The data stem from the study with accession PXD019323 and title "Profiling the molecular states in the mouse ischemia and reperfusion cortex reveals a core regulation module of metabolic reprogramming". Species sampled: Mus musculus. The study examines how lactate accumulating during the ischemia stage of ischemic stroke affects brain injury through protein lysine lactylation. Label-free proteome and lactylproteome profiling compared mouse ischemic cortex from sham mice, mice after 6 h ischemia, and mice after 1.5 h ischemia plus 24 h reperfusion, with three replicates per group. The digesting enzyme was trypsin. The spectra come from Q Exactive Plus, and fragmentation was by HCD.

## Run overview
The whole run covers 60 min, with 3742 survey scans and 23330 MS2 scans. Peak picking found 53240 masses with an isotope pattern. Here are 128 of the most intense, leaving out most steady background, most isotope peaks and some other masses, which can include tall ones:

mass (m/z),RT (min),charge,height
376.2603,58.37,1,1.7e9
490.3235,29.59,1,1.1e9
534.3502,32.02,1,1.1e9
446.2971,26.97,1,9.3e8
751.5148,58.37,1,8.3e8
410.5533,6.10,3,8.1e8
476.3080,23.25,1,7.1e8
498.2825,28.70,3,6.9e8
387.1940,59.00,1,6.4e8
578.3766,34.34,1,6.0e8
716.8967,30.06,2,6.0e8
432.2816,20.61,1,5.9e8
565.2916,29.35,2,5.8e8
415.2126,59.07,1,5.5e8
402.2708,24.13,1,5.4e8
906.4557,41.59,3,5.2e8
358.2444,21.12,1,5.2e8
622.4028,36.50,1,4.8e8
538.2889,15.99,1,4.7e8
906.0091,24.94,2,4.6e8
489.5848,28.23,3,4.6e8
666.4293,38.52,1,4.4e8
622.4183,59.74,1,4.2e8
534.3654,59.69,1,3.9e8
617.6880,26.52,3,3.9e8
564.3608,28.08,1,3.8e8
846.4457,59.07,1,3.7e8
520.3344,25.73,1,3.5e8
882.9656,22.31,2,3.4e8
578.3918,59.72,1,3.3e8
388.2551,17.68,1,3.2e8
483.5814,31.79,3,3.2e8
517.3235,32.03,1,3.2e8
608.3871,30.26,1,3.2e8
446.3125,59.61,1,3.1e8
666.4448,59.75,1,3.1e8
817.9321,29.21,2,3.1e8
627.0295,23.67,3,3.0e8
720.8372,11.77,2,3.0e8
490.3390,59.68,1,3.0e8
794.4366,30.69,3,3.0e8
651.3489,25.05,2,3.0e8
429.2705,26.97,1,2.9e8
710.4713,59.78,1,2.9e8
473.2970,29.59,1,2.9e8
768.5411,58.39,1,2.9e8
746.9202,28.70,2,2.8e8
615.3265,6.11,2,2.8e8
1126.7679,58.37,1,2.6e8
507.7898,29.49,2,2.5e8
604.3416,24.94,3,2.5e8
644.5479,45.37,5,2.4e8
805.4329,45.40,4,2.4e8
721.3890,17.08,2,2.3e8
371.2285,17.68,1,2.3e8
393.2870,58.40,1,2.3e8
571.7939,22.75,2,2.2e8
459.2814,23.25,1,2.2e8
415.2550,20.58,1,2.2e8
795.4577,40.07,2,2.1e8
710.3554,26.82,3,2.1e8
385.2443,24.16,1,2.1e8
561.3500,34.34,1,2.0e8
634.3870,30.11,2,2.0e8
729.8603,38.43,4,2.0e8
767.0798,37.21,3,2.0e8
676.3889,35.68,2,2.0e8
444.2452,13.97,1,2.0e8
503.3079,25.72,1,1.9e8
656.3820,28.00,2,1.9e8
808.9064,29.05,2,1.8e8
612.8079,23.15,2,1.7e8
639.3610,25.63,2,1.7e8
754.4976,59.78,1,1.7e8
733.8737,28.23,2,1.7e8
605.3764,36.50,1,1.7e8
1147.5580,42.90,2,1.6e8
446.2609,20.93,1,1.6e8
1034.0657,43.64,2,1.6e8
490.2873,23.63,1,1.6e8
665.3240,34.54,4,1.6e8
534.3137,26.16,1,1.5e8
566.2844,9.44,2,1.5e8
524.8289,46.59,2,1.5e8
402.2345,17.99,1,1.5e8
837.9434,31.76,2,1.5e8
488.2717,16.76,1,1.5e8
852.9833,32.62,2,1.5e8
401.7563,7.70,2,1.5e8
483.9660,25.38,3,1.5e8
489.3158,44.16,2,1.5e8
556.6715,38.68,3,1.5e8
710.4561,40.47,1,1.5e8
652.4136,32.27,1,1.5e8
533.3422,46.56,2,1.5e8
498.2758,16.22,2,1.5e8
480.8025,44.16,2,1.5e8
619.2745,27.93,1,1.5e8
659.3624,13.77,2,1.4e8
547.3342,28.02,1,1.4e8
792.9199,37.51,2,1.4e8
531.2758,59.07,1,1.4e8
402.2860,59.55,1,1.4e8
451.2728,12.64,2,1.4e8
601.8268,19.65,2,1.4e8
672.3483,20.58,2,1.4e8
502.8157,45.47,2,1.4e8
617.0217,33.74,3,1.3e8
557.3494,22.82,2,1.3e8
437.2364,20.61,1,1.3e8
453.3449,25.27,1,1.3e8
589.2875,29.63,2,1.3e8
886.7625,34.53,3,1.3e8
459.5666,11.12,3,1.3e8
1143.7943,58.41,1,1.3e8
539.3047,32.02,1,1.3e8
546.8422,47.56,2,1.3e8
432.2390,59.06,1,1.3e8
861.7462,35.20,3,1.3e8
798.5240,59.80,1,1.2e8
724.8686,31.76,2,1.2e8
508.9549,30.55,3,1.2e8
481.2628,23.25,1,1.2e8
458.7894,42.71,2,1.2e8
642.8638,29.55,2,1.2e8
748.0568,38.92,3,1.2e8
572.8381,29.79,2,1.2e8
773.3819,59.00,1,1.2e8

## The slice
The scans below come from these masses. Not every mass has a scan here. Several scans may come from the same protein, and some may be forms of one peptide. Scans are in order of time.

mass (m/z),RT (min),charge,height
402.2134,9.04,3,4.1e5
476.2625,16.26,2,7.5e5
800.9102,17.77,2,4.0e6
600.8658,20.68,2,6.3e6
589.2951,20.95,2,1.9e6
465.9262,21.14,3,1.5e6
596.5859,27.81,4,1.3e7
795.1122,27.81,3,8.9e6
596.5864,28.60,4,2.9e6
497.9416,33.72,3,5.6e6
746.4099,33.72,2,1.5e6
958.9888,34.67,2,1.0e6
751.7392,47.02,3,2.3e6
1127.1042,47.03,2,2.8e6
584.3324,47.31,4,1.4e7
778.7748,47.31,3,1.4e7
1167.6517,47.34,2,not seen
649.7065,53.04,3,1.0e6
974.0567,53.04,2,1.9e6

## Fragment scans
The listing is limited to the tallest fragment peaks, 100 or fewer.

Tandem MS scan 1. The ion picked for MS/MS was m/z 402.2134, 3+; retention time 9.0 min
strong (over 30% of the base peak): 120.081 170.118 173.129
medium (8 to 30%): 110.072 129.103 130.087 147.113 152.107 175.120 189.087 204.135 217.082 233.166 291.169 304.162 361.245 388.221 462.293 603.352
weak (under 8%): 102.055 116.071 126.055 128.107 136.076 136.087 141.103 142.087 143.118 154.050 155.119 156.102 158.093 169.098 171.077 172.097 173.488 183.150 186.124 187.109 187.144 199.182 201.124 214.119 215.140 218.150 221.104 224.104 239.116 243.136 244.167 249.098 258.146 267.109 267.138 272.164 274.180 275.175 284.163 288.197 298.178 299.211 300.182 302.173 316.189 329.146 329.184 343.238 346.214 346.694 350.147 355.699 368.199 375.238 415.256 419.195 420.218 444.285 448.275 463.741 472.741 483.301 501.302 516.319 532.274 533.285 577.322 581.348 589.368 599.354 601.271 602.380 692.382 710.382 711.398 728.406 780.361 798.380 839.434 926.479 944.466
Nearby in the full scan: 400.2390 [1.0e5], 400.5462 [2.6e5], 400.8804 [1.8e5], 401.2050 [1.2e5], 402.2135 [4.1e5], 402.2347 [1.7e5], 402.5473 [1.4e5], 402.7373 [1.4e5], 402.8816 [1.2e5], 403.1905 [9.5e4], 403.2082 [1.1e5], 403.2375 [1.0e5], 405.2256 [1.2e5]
Peak identities: y1 +K = 147.113, y2 +K(hib) = 361.245, y3 +T = 462.293, y4 +H = 599.354, y4²⁺ = 300.182, y5 +E = 728.406, y7 +SE = 944.466, y7²⁺ = 472.741, y1-H2O = 129.103, y1-NH3 = 130.087, y2-H2O = 343.238, y3-H2O = 444.285, y4-H2O = 581.348, y5-H2O = 710.382, y5-H2O²⁺ = 355.699, y6-H2O = 839.434, y6-H2O²⁺ = 420.218, y7-H2O²⁺ = 463.741, a2 = 233.166, imm E = 102.055, imm H = 110.072, imm F = 120.081
ID: FLSEEHTK(hib)K
Assignment confidence: strong, 90%
Lower-ranked matches: none

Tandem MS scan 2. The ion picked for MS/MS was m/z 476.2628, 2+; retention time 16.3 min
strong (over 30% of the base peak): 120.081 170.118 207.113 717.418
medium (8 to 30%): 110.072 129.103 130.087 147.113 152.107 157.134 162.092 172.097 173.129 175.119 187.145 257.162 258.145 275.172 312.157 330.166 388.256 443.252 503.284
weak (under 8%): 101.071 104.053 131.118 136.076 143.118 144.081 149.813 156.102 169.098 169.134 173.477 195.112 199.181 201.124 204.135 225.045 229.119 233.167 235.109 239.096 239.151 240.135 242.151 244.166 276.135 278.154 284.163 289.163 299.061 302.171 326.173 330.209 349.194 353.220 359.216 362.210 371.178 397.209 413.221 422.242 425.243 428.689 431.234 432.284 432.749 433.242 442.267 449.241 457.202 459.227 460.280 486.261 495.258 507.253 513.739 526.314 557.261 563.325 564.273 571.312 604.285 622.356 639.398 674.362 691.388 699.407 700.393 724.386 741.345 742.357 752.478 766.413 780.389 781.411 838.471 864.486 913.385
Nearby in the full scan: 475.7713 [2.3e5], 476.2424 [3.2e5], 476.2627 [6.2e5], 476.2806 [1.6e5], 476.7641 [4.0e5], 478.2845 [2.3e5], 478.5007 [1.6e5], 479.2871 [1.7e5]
Peak identities: y1 +K = 147.113, y2 +Q = 275.172, y3 +L = 388.256, y4 +D = 503.284, y5 +K(hib) = 717.418, y5²⁺ = 359.216, y6 +F = 864.486, y6²⁺ = 432.749, b2 +SF = 235.109, b3 +K(hib) = 449.241, b4 +D = 564.273, y1-H2O = 129.103, y1-NH3 = 130.087, y2-H2O = 257.162, y2-NH3 = 258.145, y4-NH3 = 486.261, y5-H2O = 699.407, y5-NH3 = 700.393, b3-H2O = 431.234, a2 = 207.113, DL-CO internal = 201.124, DL internal = 229.119, LQ internal = 242.151, K(hib)D-CO internal = 302.171, K(hib)D internal = 330.166, FK(hib) internal = 362.210, K(hib)DL internal = 443.252, K(hib)DLQ internal = 571.312, imm Q = 101.071, imm F = 120.081
ID: SFK(hib)DLQK
Assignment confidence: strong, 90%
Lower-ranked matches: none

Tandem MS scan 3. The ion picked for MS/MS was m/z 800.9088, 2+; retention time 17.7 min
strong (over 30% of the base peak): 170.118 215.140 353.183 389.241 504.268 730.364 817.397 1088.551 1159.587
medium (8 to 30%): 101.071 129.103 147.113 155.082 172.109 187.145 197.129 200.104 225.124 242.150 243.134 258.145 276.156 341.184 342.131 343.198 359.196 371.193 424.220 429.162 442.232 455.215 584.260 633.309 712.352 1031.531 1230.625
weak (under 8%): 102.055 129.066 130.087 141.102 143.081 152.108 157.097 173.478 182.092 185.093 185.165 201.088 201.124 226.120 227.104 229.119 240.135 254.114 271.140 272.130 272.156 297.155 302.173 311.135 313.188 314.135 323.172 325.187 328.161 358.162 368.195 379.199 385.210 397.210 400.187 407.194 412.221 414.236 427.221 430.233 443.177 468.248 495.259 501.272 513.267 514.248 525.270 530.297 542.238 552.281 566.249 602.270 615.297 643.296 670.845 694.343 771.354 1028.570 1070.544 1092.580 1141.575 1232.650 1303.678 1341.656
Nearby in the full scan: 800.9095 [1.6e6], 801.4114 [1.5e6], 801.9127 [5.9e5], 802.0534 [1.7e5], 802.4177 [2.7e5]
Peak identities: y1 +K = 147.113, y2 +E = 276.156, y3 +L = 389.241, y4 +D = 504.268, y5 +E = 633.309, y6 +P = 730.364, y7 +S = 817.397, y8 +K(hib) = 1031.531, y9 +G = 1088.551, y10 +A = 1159.587, y11 +A = 1230.625, b2 +EL = 243.134, b3 +Q = 371.193, b4 +A = 442.232, b5 +A = 513.267, y1-H2O = 129.103, y1-NH3 = 130.087, y2-H2O = 258.145, y5-H2O = 615.297, y6-H2O = 712.352, y9-H2O = 1070.544, y10-H2O = 1141.575, y12-NH3 = 1341.656, y12-H2O²⁺ = 670.845, b2-H2O = 225.124, b3-H2O = 353.183, b4-H2O = 424.220, b5-H2O = 495.259, b6-H2O = 552.281, b8-H2O²⁺ = 427.221, a1 = 102.055, a2 = 215.140, a3 = 343.198, a4 = 414.236, AG internal = 129.066, AA internal = 143.081, SP-CO internal = 157.097, QA-CO internal = 172.109, SP internal = 185.093, QA internal = 200.104, DL-CO internal = 201.124, PE internal = 227.104, DL internal = 229.119, LQ internal = 242.150, QAA internal = 271.140, K(hib)S internal = 302.173, LQA internal = 313.188, SPE internal = 314.135, QAAG internal = 328.161, GK(hib)S-H2O internal = 341.184, PED internal = 342.131, EDL internal = 358.162, GK(hib)S internal = 359.196, SPED internal = 429.162, AGK(hib)S internal = 430.233, PEDL internal = 455.215, PEDLE internal = 584.260, imm Q = 101.071
ID: ELQAAGK(hib)SPEDLEK
Assignment confidence: strong, 90%
Lower-ranked matches: none

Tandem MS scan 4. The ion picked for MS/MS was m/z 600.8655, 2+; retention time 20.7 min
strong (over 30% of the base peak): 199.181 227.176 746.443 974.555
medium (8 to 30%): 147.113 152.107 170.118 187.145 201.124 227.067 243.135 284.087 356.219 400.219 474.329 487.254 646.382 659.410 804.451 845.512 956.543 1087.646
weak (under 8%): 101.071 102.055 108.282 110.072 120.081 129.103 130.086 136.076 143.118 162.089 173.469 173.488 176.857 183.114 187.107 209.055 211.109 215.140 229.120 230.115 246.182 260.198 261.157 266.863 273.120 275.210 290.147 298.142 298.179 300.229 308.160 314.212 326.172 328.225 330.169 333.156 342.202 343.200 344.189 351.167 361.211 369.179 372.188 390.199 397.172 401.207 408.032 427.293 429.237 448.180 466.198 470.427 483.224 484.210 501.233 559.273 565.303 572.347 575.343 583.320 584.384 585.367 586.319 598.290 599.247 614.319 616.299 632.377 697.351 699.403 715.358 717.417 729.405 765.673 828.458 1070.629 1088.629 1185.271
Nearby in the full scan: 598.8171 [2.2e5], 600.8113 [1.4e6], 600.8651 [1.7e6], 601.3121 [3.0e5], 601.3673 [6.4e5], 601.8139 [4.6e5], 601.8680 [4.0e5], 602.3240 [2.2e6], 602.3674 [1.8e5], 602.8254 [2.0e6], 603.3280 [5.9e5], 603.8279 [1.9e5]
Peak identities: y1 +K = 147.113, y2 +I = 260.198, y3 +K(hib) = 474.329, y5 +GQ = 659.410, y6 +S = 746.443, y7 +V = 845.512, y8 +E = 974.555, y9 +I = 1087.646, b2 +II = 227.176, b3 +E = 356.219, y1-H2O = 129.103, y1-NH3 = 130.086, y4-NH3 = 585.367, y8-H2O = 956.543, a2 = 199.181, a3 = 328.225, VS internal = 187.107, EV-CO internal = 201.124, EV-H2O internal = 211.109, IE-CO internal = 215.140, EV internal = 229.120, IE internal = 243.135, SGQ internal = 273.120, IEV internal = 342.202, QK(hib) internal = 343.200, VSGQ internal = 372.188, GQK(hib) internal = 400.219, IEVS internal = 429.237, SGQK(hib) internal = 487.254, imm Q = 101.071, imm E = 102.055
ID: IIEVSGQK(hib)IK
Assignment confidence: strong, 90%
Lower-ranked matches: none

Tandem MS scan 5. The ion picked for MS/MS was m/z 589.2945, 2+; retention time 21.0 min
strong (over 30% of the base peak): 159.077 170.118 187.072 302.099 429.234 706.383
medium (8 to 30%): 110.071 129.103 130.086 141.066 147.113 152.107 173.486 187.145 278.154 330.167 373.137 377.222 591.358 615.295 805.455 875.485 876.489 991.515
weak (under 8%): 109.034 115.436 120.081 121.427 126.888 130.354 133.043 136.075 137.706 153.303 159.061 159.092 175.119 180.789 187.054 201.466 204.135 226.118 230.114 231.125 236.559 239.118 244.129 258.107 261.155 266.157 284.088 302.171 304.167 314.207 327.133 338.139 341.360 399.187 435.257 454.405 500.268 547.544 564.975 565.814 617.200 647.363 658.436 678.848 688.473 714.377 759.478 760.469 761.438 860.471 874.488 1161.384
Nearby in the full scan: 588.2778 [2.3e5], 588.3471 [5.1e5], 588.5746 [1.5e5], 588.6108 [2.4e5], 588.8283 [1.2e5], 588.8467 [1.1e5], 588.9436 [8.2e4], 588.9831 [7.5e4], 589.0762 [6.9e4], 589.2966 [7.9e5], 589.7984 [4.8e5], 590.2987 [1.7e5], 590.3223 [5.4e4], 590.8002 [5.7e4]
Peak identities: y1 +K = 147.113, y2 +M = 278.154, y3 +V = 377.222, y4 +K(hib) = 591.358, y5 +D = 706.383, y6 +V = 805.455, y7 +A = 876.489, y8 +D = 991.515, b2 +DA = 187.072, b3 +D = 302.099, b4 +A = 373.137, y1-H2O = 129.103, y1-NH3 = 130.086, b3-H2O = 284.088, a2 = 159.077, ADA internal = 258.107, DK(hib)-CO internal = 302.171, K(hib)V internal = 314.207, DK(hib) internal = 330.167, VDK(hib) internal = 429.234
ID: DADAVDK(hib)VMK
Assignment confidence: strong, 90%
Lower-ranked matches: none

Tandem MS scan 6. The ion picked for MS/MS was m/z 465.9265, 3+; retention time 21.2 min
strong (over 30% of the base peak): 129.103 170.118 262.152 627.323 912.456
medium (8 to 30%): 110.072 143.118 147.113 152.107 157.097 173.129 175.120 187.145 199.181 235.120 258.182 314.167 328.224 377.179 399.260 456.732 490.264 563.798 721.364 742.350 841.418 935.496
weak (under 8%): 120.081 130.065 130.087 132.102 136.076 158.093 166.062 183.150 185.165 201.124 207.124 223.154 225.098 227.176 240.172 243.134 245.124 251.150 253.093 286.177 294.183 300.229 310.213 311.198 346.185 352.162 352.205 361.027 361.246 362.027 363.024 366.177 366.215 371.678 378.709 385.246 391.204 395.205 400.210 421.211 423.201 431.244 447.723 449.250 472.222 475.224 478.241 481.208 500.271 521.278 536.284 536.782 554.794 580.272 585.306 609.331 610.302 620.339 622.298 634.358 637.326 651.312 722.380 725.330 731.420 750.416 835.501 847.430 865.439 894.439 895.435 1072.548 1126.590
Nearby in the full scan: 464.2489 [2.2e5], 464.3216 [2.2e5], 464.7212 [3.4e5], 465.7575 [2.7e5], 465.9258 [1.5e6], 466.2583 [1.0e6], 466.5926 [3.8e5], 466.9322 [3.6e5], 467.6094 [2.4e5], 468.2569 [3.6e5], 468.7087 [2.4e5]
Peak identities: y1 +R = 175.120, y3 +GN = 346.185, y4 +E = 475.224, y5 +F = 622.298, y6 +V = 721.364, y7 +K(hib) = 935.496, y8 +H = 1072.548, y8²⁺ = 536.782, y9²⁺ +P = 585.306, b2 +LL = 227.176, y1-NH3 = 158.093, a2 = 199.181, imm H = 110.072, imm F = 120.081
ID: LLPHK(hib)VFEGNR
Assignment confidence: weak, 40%
Lower-ranked matches: something else (weak, 60%)

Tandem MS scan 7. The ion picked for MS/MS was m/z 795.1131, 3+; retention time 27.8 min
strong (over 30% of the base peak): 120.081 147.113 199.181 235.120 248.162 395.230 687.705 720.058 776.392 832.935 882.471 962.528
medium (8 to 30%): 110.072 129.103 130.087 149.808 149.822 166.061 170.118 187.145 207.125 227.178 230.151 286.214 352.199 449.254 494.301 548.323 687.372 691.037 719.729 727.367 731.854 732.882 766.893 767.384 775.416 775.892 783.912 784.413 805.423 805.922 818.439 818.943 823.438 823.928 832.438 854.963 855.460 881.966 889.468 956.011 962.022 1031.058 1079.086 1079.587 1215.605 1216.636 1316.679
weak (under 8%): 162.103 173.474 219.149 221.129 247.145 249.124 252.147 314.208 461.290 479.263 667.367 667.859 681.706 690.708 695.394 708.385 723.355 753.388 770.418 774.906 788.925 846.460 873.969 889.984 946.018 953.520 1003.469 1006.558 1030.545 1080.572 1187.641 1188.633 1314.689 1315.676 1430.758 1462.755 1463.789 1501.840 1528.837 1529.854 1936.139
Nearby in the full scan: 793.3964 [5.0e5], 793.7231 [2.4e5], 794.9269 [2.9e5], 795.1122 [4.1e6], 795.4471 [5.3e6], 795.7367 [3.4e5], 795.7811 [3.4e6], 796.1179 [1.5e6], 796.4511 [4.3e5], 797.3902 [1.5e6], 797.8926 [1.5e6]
Peak identities: y1 +K = 147.113, y2 +T = 248.162, y3 +F = 395.230, y4 +V = 494.301, y9 = 1006.558, y12²⁺ +GNR = 667.367, y13 +E = 1462.755, y14²⁺ +F = 805.423, y15²⁺ +V = 854.963, y16²⁺ +K(hib) = 962.022, y17²⁺ +H = 1030.545, y17³⁺ = 687.372, y18²⁺ +P = 1079.086, b2 +LL = 227.178, b4 +PH = 461.290, y1-H2O = 129.103, y1-NH3 = 130.087, y2-H2O = 230.151, y12-NH3 = 1316.679, y16-NH3²⁺ = 953.520, a2 = 199.181, PHK(hib) internal = 449.254, PHK(hib)V internal = 548.323, PHK(hib)VF internal = 695.394, imm H = 110.072, imm F = 120.081, y15²⁺ iso1 = 855.460, y16²⁺ iso1 = 962.528, y18²⁺ iso1 = 1079.587
ID: LLPHK(hib)VFEGNRPTNSIVFTK
Assignment confidence: strong, 90%
Lower-ranked matches: none

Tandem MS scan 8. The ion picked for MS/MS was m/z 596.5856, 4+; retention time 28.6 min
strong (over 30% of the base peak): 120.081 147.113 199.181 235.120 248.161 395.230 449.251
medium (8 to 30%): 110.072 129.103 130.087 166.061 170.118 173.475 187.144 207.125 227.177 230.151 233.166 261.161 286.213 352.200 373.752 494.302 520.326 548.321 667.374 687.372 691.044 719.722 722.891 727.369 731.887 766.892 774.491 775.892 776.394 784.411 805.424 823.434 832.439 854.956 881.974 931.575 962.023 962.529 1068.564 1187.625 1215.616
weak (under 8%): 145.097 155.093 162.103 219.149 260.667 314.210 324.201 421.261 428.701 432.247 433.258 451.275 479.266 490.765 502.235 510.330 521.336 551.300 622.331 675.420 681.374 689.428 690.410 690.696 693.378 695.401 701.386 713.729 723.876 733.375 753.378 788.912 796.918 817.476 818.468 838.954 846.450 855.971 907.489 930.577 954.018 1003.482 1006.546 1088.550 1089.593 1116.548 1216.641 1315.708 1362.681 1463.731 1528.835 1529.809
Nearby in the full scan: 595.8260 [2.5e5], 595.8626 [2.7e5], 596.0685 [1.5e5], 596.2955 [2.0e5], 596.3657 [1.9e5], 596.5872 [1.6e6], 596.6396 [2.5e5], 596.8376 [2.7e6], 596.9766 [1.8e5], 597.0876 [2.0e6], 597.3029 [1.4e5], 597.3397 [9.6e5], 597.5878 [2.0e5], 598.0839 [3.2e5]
The same neutral mass as scan 7, at another charge. Recurring here: scan 7's y2, y3, y4, y12²⁺, y14²⁺, y15²⁺, y16²⁺ and y17³⁺.
Peak identities: y1 +K = 147.113, y2 +T = 248.161, y3 +F = 395.230, y4 +V = 494.302, y12²⁺ = 667.374, y13²⁺ +E = 731.887, y14²⁺ +F = 805.424, y15²⁺ +V = 854.956, y16²⁺ +K(hib) = 962.023, y17³⁺ +H = 687.372, y18³⁺ +P = 719.722, b2 +LL = 227.177, b5 +PHK(hib) = 675.420, b6 +V = 774.491, y1-H2O = 129.103, y1-NH3 = 130.087, y2-H2O = 230.151, y12-H2O = 1315.708, y13-H2O²⁺ = 722.891, y14-NH3²⁺ = 796.918, y15-NH3²⁺ = 846.450, a2 = 199.181, PH-CO internal = 207.125, PH internal = 235.120, K(hib)V-CO internal = 286.213, K(hib)V internal = 314.210, HK(hib)-CO internal = 324.201, HK(hib) internal = 352.200, PHK(hib) internal = 449.251, PHK(hib)V internal = 548.321, imm H = 110.072, imm F = 120.081, y16²⁺ iso1 = 962.529
ID: LLPHK(hib)VFEGNRPTNSIVFTK
Assignment confidence: strong, 90%
Lower-ranked matches: none

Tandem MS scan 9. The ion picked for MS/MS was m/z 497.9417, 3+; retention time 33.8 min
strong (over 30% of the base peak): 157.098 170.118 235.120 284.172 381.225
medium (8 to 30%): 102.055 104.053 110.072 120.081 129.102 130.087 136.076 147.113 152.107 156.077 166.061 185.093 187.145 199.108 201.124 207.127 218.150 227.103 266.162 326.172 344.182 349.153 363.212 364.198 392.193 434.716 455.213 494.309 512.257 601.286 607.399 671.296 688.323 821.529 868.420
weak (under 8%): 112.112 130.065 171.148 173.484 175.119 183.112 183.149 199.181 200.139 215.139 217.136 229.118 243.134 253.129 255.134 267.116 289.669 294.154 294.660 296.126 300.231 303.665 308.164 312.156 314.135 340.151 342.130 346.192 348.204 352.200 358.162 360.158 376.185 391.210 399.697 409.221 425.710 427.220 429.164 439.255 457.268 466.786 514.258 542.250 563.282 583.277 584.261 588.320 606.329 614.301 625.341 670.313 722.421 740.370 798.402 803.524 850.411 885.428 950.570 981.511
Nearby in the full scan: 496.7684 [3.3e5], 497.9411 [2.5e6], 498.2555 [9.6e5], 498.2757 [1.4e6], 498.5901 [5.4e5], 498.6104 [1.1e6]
Peak identities: y1 +K = 147.113, y2 +H = 284.172, y3 +P = 381.225, y4 +L = 494.309, y5 +L = 607.399, y6 +K(hib) = 821.529, y7 +E = 950.570, b2 +SP = 185.093, b3 +E = 314.135, b4 +D = 429.164, b5 +L = 542.250, b6 +E = 671.296, b7 +K(hib) = 885.428, y1-H2O = 129.102, y1-NH3 = 130.087, y2-H2O = 266.162, y3-H2O = 363.212, y3-NH3 = 364.198, y7-H2O²⁺ = 466.786, b3-H2O = 296.126, a2 = 157.098, EDL-H2O internal = 340.151, PED internal = 342.130, LPH internal = 348.204, EDL internal = 358.162, LEK(hib)-H2O internal = 439.255, PEDL internal = 455.213, LEK(hib) internal = 457.268, PEDLE internal = 584.261, imm E = 102.055, imm H = 110.072
ID: SPEDLEK(hib)LLPHK
Assignment confidence: strong, 90%
Lower-ranked matches: none

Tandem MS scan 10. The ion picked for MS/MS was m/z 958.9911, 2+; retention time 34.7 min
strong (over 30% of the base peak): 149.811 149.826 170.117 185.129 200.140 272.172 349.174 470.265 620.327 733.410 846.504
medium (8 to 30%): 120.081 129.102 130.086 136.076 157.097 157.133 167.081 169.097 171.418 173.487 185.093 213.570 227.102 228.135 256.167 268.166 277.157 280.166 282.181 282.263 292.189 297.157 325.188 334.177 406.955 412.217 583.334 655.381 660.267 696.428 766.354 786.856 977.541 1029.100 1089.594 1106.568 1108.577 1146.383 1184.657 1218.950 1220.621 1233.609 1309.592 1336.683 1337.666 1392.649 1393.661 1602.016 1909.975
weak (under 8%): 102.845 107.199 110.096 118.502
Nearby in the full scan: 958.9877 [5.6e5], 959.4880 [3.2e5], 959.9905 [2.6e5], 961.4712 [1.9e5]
Peak identities: y3 +SDK = 349.174, y5 +GK(hib) = 620.327, y6 +I = 733.410, y7 +L = 846.504, y8 +M = 977.541, y9 +E = 1106.568, y10 +N = 1220.621, y12 +GD = 1392.649, b2 +NL = 228.135, b3 +P = 325.188, b4 +S = 412.217, y1-H2O = 129.102, y1-NH3 = 130.086, b13-H2O = 1336.683, b13-NH3 = 1337.666, a2 = 200.140, y12 iso1 = 1393.661
ID: NLPSLGDNEMLIGK(hib)SDK
Assignment confidence: strong, 90%
Lower-ranked matches: none

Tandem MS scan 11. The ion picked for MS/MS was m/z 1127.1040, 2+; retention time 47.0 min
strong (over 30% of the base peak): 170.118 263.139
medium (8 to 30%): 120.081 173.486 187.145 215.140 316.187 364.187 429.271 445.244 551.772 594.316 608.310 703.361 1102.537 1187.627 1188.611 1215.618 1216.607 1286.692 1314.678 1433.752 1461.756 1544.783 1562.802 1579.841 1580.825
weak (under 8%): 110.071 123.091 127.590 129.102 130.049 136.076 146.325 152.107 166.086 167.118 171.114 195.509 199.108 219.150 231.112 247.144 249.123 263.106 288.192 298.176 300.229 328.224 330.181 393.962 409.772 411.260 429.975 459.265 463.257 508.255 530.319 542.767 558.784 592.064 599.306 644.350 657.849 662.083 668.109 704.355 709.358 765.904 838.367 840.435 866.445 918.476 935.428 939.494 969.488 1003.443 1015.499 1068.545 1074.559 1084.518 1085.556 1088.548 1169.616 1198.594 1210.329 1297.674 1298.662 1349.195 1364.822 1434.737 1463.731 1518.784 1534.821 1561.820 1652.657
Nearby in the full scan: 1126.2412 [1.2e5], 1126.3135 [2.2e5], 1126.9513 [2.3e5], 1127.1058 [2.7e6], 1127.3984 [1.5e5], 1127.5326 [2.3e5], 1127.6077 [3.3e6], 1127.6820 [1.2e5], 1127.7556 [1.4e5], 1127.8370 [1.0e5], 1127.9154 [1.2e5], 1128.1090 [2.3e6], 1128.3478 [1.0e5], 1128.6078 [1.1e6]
Peak identities: y1 +F = 166.086, y2 +P = 263.139, y3 +T = 364.187, b2 +VF = 247.144, b6 = 703.361, b9 +PTN = 1015.499, b9²⁺ = 508.255, b10 +S = 1102.537, b10²⁺ = 551.772, b11 +I = 1215.618, b11²⁺ = 608.310, b12 +V = 1314.678, b12²⁺ = 657.849, b13 +F = 1461.756, b14 +T = 1562.802, y4-H2O = 459.265, y18-H2O²⁺ = 1068.545, b10-H2O = 1084.518, b10-H2O²⁺ = 542.767, b11-NH3 = 1198.594, b11-H2O²⁺ = 599.306, b12-NH3 = 1297.674, b14-H2O = 1544.783, a2 = 219.150, a11 = 1187.627, a12 = 1286.692, a13 = 1433.752, PT-CO internal = 171.114, LT-CO internal = 187.145, PT internal = 199.108, LT internal = 215.140, FT-H2O internal = 231.112, FT internal = 249.123, TK(hib)-CO internal = 288.192, TK(hib)-H2O internal = 298.176, K(hib)L-CO internal = 300.229, TK(hib) internal = 316.187, K(hib)L internal = 328.224, TK(hib)L-H2O internal = 411.260, TK(hib)L internal = 429.271, FTK(hib)-H2O internal = 445.244, FTK(hib) internal = 463.257, TK(hib)LT internal = 530.319, imm F = 120.081
ID: VFEGNRPTNSIVFTK(hib)LTPF
Assignment confidence: strong, 90%
Lower-ranked matches: none

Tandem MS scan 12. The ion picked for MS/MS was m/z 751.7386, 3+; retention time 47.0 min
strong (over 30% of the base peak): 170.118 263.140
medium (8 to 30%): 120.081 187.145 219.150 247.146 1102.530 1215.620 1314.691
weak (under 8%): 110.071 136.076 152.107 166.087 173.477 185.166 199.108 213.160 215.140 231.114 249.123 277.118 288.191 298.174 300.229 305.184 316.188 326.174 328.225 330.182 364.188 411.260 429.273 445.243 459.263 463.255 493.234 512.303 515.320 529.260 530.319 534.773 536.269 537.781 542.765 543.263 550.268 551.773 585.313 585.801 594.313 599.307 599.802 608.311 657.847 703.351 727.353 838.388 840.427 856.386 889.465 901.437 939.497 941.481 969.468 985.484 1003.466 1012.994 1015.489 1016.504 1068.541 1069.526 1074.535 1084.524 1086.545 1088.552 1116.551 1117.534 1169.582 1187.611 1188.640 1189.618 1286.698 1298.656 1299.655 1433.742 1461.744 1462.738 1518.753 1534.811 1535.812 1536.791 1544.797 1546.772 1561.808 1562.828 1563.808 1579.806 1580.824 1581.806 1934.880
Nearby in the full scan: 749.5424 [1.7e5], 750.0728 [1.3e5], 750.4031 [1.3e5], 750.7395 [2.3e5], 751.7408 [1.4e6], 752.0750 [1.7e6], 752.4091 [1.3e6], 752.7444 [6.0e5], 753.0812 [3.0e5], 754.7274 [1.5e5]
Same neutral mass as scan 11, in a different charge state and at about the same time. The peaks in common include that scan's b11, b11²⁺, b12, b12²⁺, b13, y1, y2 and y3.
Peak identities: y1 +F = 166.087, y2 +P = 263.140, y3 +T = 364.188, y16²⁺ = 939.497, b2 +VF = 247.146, b6 = 703.351, b8 +PT = 901.437, b9 +N = 1015.489, b10 +S = 1102.530, b10²⁺ = 551.773, b11 +I = 1215.620, b11²⁺ = 608.311, b12 +V = 1314.691, b12²⁺ = 657.847, b13 +F = 1461.744, y4-H2O = 459.263, y18-H2O²⁺ = 1068.541, b10-H2O = 1084.524, b10-H2O²⁺ = 542.765, b10-NH3²⁺ = 543.263, b11-H2O²⁺ = 599.307, b11-NH3²⁺ = 599.802, b14-H2O = 1544.797, a2 = 219.150, a10 = 1074.535, IV-CO internal = 185.166, LT-CO internal = 187.145, PT internal = 199.108, IV internal = 213.160, LT internal = 215.140, FT-H2O internal = 231.114, FT internal = 249.123, FE internal = 277.118, TK(hib)-CO internal = 288.191, TK(hib)-H2O internal = 298.174, K(hib)L-CO internal = 300.229, TK(hib) internal = 316.188, K(hib)L internal = 328.225, TK(hib)L-H2O internal = 411.260, TK(hib)L internal = 429.273, FTK(hib)-H2O internal = 445.243, FTK(hib) internal = 463.255, TK(hib)LT internal = 530.319, imm F = 120.081, b13 iso1 = 1462.738
ID: VFEGNRPTNSIVFTK(hib)LTPF
Assignment confidence: strong, 90%
Lower-ranked matches: none

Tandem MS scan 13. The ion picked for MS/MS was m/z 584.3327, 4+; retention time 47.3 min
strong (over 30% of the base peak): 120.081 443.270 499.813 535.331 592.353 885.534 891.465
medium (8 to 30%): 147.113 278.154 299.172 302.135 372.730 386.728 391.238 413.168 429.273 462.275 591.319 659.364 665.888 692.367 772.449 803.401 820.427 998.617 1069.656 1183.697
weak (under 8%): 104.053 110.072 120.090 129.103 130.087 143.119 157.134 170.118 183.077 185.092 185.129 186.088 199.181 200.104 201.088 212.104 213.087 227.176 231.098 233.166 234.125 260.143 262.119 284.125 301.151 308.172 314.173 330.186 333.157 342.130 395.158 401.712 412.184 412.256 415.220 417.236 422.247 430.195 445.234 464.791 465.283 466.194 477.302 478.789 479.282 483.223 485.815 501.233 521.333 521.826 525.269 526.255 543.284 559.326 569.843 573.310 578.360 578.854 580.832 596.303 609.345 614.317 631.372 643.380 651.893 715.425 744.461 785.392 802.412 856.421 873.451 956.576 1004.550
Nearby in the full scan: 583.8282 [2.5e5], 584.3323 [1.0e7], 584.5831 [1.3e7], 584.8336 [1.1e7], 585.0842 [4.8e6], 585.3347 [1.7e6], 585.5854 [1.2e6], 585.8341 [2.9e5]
Peak identities: y1 +K = 147.113, y2 +M = 278.154, y3 +L = 391.238, y4 +A = 462.275, y5 +E = 591.319, y6 +T = 692.367, y7 +Q = 820.427, y8 +A = 891.465, y9 +L = 1004.550, b3 +GLH = 308.172, b4 +H = 445.234, b5 +K(hib) = 659.364, b5²⁺ = 330.186, b6 +I = 772.449, b6²⁺ = 386.728, b7 +L = 885.534, b7²⁺ = 443.270, b8 +L = 998.617, b8²⁺ = 499.813, b9 +A = 1069.656, b9²⁺ = 535.331, b10 +N = 1183.697, b10²⁺ = 592.353, b11²⁺ +F = 665.888, y1-H2O = 129.103, y1-NH3 = 130.087, y2-H2O = 260.143, y5-H2O = 573.310, y7-H2O = 802.412, y7-NH3 = 803.401, y7-H2O²⁺ = 401.712, y8-H2O = 873.451, a2 = 143.119, a4 = 417.236, a5 = 631.372, LA-CO internal = 157.134, EA-H2O internal = 183.077, LA internal = 185.129, AN internal = 186.088, IL-CO internal = 199.181, AQ internal = 200.104, EA internal = 201.088, TE-H2O internal = 213.087, IL internal = 227.176, TE internal = 231.098, NF-CO internal = 234.125, NF internal = 262.119, TEA-H2O internal = 284.125, LAN internal = 299.172, AQT internal = 301.151, TEA internal = 302.135, EAL internal = 314.173, ANF internal = 333.157, LLAN internal = 412.256, TEAL internal = 415.220, AQTE internal = 430.195, HK(hib)I internal = 465.283, imm M = 104.053, imm H = 110.072, imm F = 120.081
ID: GLHHK(hib)ILLANFLAQTEALMK
Assignment confidence: strong, 90%
Lower-ranked matches: none

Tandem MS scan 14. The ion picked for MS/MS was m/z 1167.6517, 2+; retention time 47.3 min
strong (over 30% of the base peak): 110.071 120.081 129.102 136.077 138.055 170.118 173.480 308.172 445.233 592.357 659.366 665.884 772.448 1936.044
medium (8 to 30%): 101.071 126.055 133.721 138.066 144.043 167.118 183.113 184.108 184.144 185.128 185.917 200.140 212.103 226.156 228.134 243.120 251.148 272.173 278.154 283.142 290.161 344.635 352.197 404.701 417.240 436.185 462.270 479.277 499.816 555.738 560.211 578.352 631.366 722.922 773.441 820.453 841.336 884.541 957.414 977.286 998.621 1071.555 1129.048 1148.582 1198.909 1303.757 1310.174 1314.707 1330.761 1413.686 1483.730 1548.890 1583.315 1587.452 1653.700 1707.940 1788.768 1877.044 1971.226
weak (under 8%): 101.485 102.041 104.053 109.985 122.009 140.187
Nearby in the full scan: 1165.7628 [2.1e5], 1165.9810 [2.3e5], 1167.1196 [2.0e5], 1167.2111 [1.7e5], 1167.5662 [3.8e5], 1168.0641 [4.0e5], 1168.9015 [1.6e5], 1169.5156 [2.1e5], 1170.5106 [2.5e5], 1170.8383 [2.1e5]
Peak identities: y2 +MK = 278.154, y4 +AL = 462.270, b3 +GLH = 308.172, b4 +H = 445.233, b5 +K(hib) = 659.366, b6 +I = 772.448, b8 +LL = 998.621, b10²⁺ +AN = 592.357, b11 +F = 1330.761, b11²⁺ = 665.884, y1-H2O = 129.102, b3-H2O = 290.161, a5 = 631.366, imm Q = 101.071, imm M = 104.053, imm H = 110.071, imm F = 120.081
ID: GLHHK(hib)ILLANFLAQTEALMK
Assignment confidence: weak, 40%
Lower-ranked matches: something else (weak, 60%)

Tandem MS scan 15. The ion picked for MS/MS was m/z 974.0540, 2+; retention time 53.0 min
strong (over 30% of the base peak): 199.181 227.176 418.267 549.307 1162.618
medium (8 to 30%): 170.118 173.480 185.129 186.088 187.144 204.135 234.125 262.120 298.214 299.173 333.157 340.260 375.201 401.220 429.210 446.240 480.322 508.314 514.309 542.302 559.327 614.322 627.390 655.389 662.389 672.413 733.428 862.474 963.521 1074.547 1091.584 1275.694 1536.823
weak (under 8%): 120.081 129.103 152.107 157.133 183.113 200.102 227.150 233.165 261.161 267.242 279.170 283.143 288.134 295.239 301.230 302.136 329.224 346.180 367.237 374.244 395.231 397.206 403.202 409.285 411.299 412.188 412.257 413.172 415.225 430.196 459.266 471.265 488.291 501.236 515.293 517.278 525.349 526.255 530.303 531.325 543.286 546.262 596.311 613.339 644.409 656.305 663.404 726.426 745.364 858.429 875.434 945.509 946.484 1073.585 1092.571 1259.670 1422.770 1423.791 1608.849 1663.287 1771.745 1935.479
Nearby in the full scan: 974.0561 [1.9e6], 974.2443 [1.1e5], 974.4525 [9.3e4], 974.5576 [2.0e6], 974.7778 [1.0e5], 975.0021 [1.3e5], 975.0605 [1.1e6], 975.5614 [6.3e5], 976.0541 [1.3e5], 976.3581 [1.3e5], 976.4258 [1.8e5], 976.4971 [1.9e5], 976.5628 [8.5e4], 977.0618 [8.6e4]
Peak identities: y2 +GK = 204.135, y3 +K(hib) = 418.267, y4 +M = 549.307, y5 +L = 662.389, y6 +A = 733.428, y7 +E = 862.474, y8 +T = 963.521, y9 +Q = 1091.584, y10 +A = 1162.618, y11 +L = 1275.694, y12 +F = 1422.770, y13 +N = 1536.823, b2 +IL = 227.176, b3 +L = 340.260, b4 +A = 411.299, b5 +N = 525.349, b6 +F = 672.413, y1-H2O = 129.103, y8-H2O = 945.509, y8-NH3 = 946.484, y9-H2O = 1073.585, y9-NH3 = 1074.547, b5-NH3 = 508.314, b6-NH3 = 655.389, a2 = 199.181, LA-CO internal = 157.133, LA internal = 185.129, AN internal = 186.088, AQ internal = 200.102, FL-CO internal = 233.165, NF-CO internal = 234.125, FL internal = 261.161, NF internal = 262.120, LLA internal = 298.214, LAN internal = 299.173, TEA internal = 302.136, ANF internal = 333.157, MK(hib) internal = 346.180, NFL internal = 375.201, MK(hib)G internal = 403.202, LLAN internal = 412.257, AQTE internal = 430.196, LANF internal = 446.240, LMK(hib) internal = 459.266, ALMK(hib) internal = 530.303, imm F = 120.081
ID: ILLANFLAQTEALMK(hib)GK
Assignment confidence: strong, 90%
Lower-ranked matches: none

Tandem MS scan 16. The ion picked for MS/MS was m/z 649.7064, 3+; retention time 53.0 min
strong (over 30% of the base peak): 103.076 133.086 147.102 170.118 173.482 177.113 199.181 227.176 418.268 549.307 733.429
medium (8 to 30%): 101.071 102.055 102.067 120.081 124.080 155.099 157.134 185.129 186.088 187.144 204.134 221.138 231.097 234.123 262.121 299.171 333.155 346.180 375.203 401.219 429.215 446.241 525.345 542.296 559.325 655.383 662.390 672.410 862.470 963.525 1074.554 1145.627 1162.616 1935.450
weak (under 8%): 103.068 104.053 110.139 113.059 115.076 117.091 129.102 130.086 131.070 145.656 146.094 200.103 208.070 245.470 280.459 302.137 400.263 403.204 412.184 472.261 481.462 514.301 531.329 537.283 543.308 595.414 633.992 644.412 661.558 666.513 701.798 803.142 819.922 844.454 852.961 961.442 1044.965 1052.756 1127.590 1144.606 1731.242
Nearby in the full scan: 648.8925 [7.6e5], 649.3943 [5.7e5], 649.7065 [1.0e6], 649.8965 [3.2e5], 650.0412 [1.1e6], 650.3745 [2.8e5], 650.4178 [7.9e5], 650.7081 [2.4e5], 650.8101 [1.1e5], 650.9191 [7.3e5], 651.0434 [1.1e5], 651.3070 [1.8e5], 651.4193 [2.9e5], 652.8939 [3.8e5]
The same neutral mass as scan 15, in a different charge state and at about the same time. The peaks in common include scan 15's y2, y3, y4, y5, y6, y7, y8 and y10.
Peak identities: y2 +GK = 204.134, y3 +K(hib) = 418.268, y4 +M = 549.307, y5 +L = 662.390, y6 +A = 733.429, y7 +E = 862.470, y8 +T = 963.525, y10 +AQ = 1162.616, b2 +IL = 227.176, b5 +LAN = 525.345, b6 +F = 672.410, y1-H2O = 129.102, y1-NH3 = 130.086, y7-H2O = 844.454, y9-NH3 = 1074.554, y9-H2O²⁺ = 537.283, y10-H2O = 1144.606, b6-NH3 = 655.383, a2 = 199.181, a6 = 644.412, LAN internal = 299.171, TEA internal = 302.137, ANF internal = 333.155, NFL internal = 375.203, MK(hib)G internal = 403.204, LANF internal = 446.241, imm Q = 101.071, imm E = 102.055, imm M = 104.053, imm F = 120.081
ID: ILLANFLAQTEALMK(hib)GK
Assignment confidence: strong, 90%
Lower-ranked matches: none

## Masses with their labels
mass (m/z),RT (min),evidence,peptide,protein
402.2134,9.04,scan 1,FLSEEHTK(hib)K,Slc7a14
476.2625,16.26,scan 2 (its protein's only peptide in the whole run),SFK(hib)DLQK,Pakap (rests on one peptide)
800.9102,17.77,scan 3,ELQAAGK(hib)SPEDLEK,Gpi
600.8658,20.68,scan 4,IIEVSGQK(hib)IK,Rab14
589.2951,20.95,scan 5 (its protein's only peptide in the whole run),DADAVDK(hib)VMK,S100a1 (rests on one peptide)
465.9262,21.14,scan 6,LLPHK(hib)VFEGNR (only a guess),"Gpi, if the peptide is right"
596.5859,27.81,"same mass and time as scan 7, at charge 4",LLPHK(hib)VFEGNRPTNSIVFTK,Gpi
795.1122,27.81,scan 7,LLPHK(hib)VFEGNRPTNSIVFTK,Gpi
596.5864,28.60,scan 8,LLPHK(hib)VFEGNRPTNSIVFTK,Gpi
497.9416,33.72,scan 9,SPEDLEK(hib)LLPHK,Gpi
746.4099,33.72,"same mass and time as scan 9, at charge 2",SPEDLEK(hib)LLPHK,Gpi
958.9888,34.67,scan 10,NLPSLGDNEMLIGK(hib)SDK,Slc7a14
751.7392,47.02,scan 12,VFEGNRPTNSIVFTK(hib)LTPF,Gpi
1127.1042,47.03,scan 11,VFEGNRPTNSIVFTK(hib)LTPF,Gpi
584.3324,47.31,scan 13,GLHHK(hib)ILLANFLAQTEALMK,Gpi
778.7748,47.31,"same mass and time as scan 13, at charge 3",GLHHK(hib)ILLANFLAQTEALMK,Gpi
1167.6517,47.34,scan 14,GLHHK(hib)ILLANFLAQTEALMK (only a guess),"Gpi, if the peptide is right"
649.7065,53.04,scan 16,ILLANFLAQTEALMK(hib)GK,Gpi
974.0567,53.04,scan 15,ILLANFLAQTEALMK(hib)GK,Gpi

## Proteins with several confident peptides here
- Scans 1 and 10: 2 peptides of Solute carrier family 7 member 14 (Slc7a14, Q8BXR1). These scans cover residues 443-451 and 485-501 of its 771 residues.
- Scans 3, 7, 8, 9, 11, 12, 13, 15 and 16: 6 peptides of Glucose-6-phosphate isomerase (Gpi, P06745). These scans cover residues 419-440 and 448-485 of its 558 residues. Scans 6 and 14 may belong here too.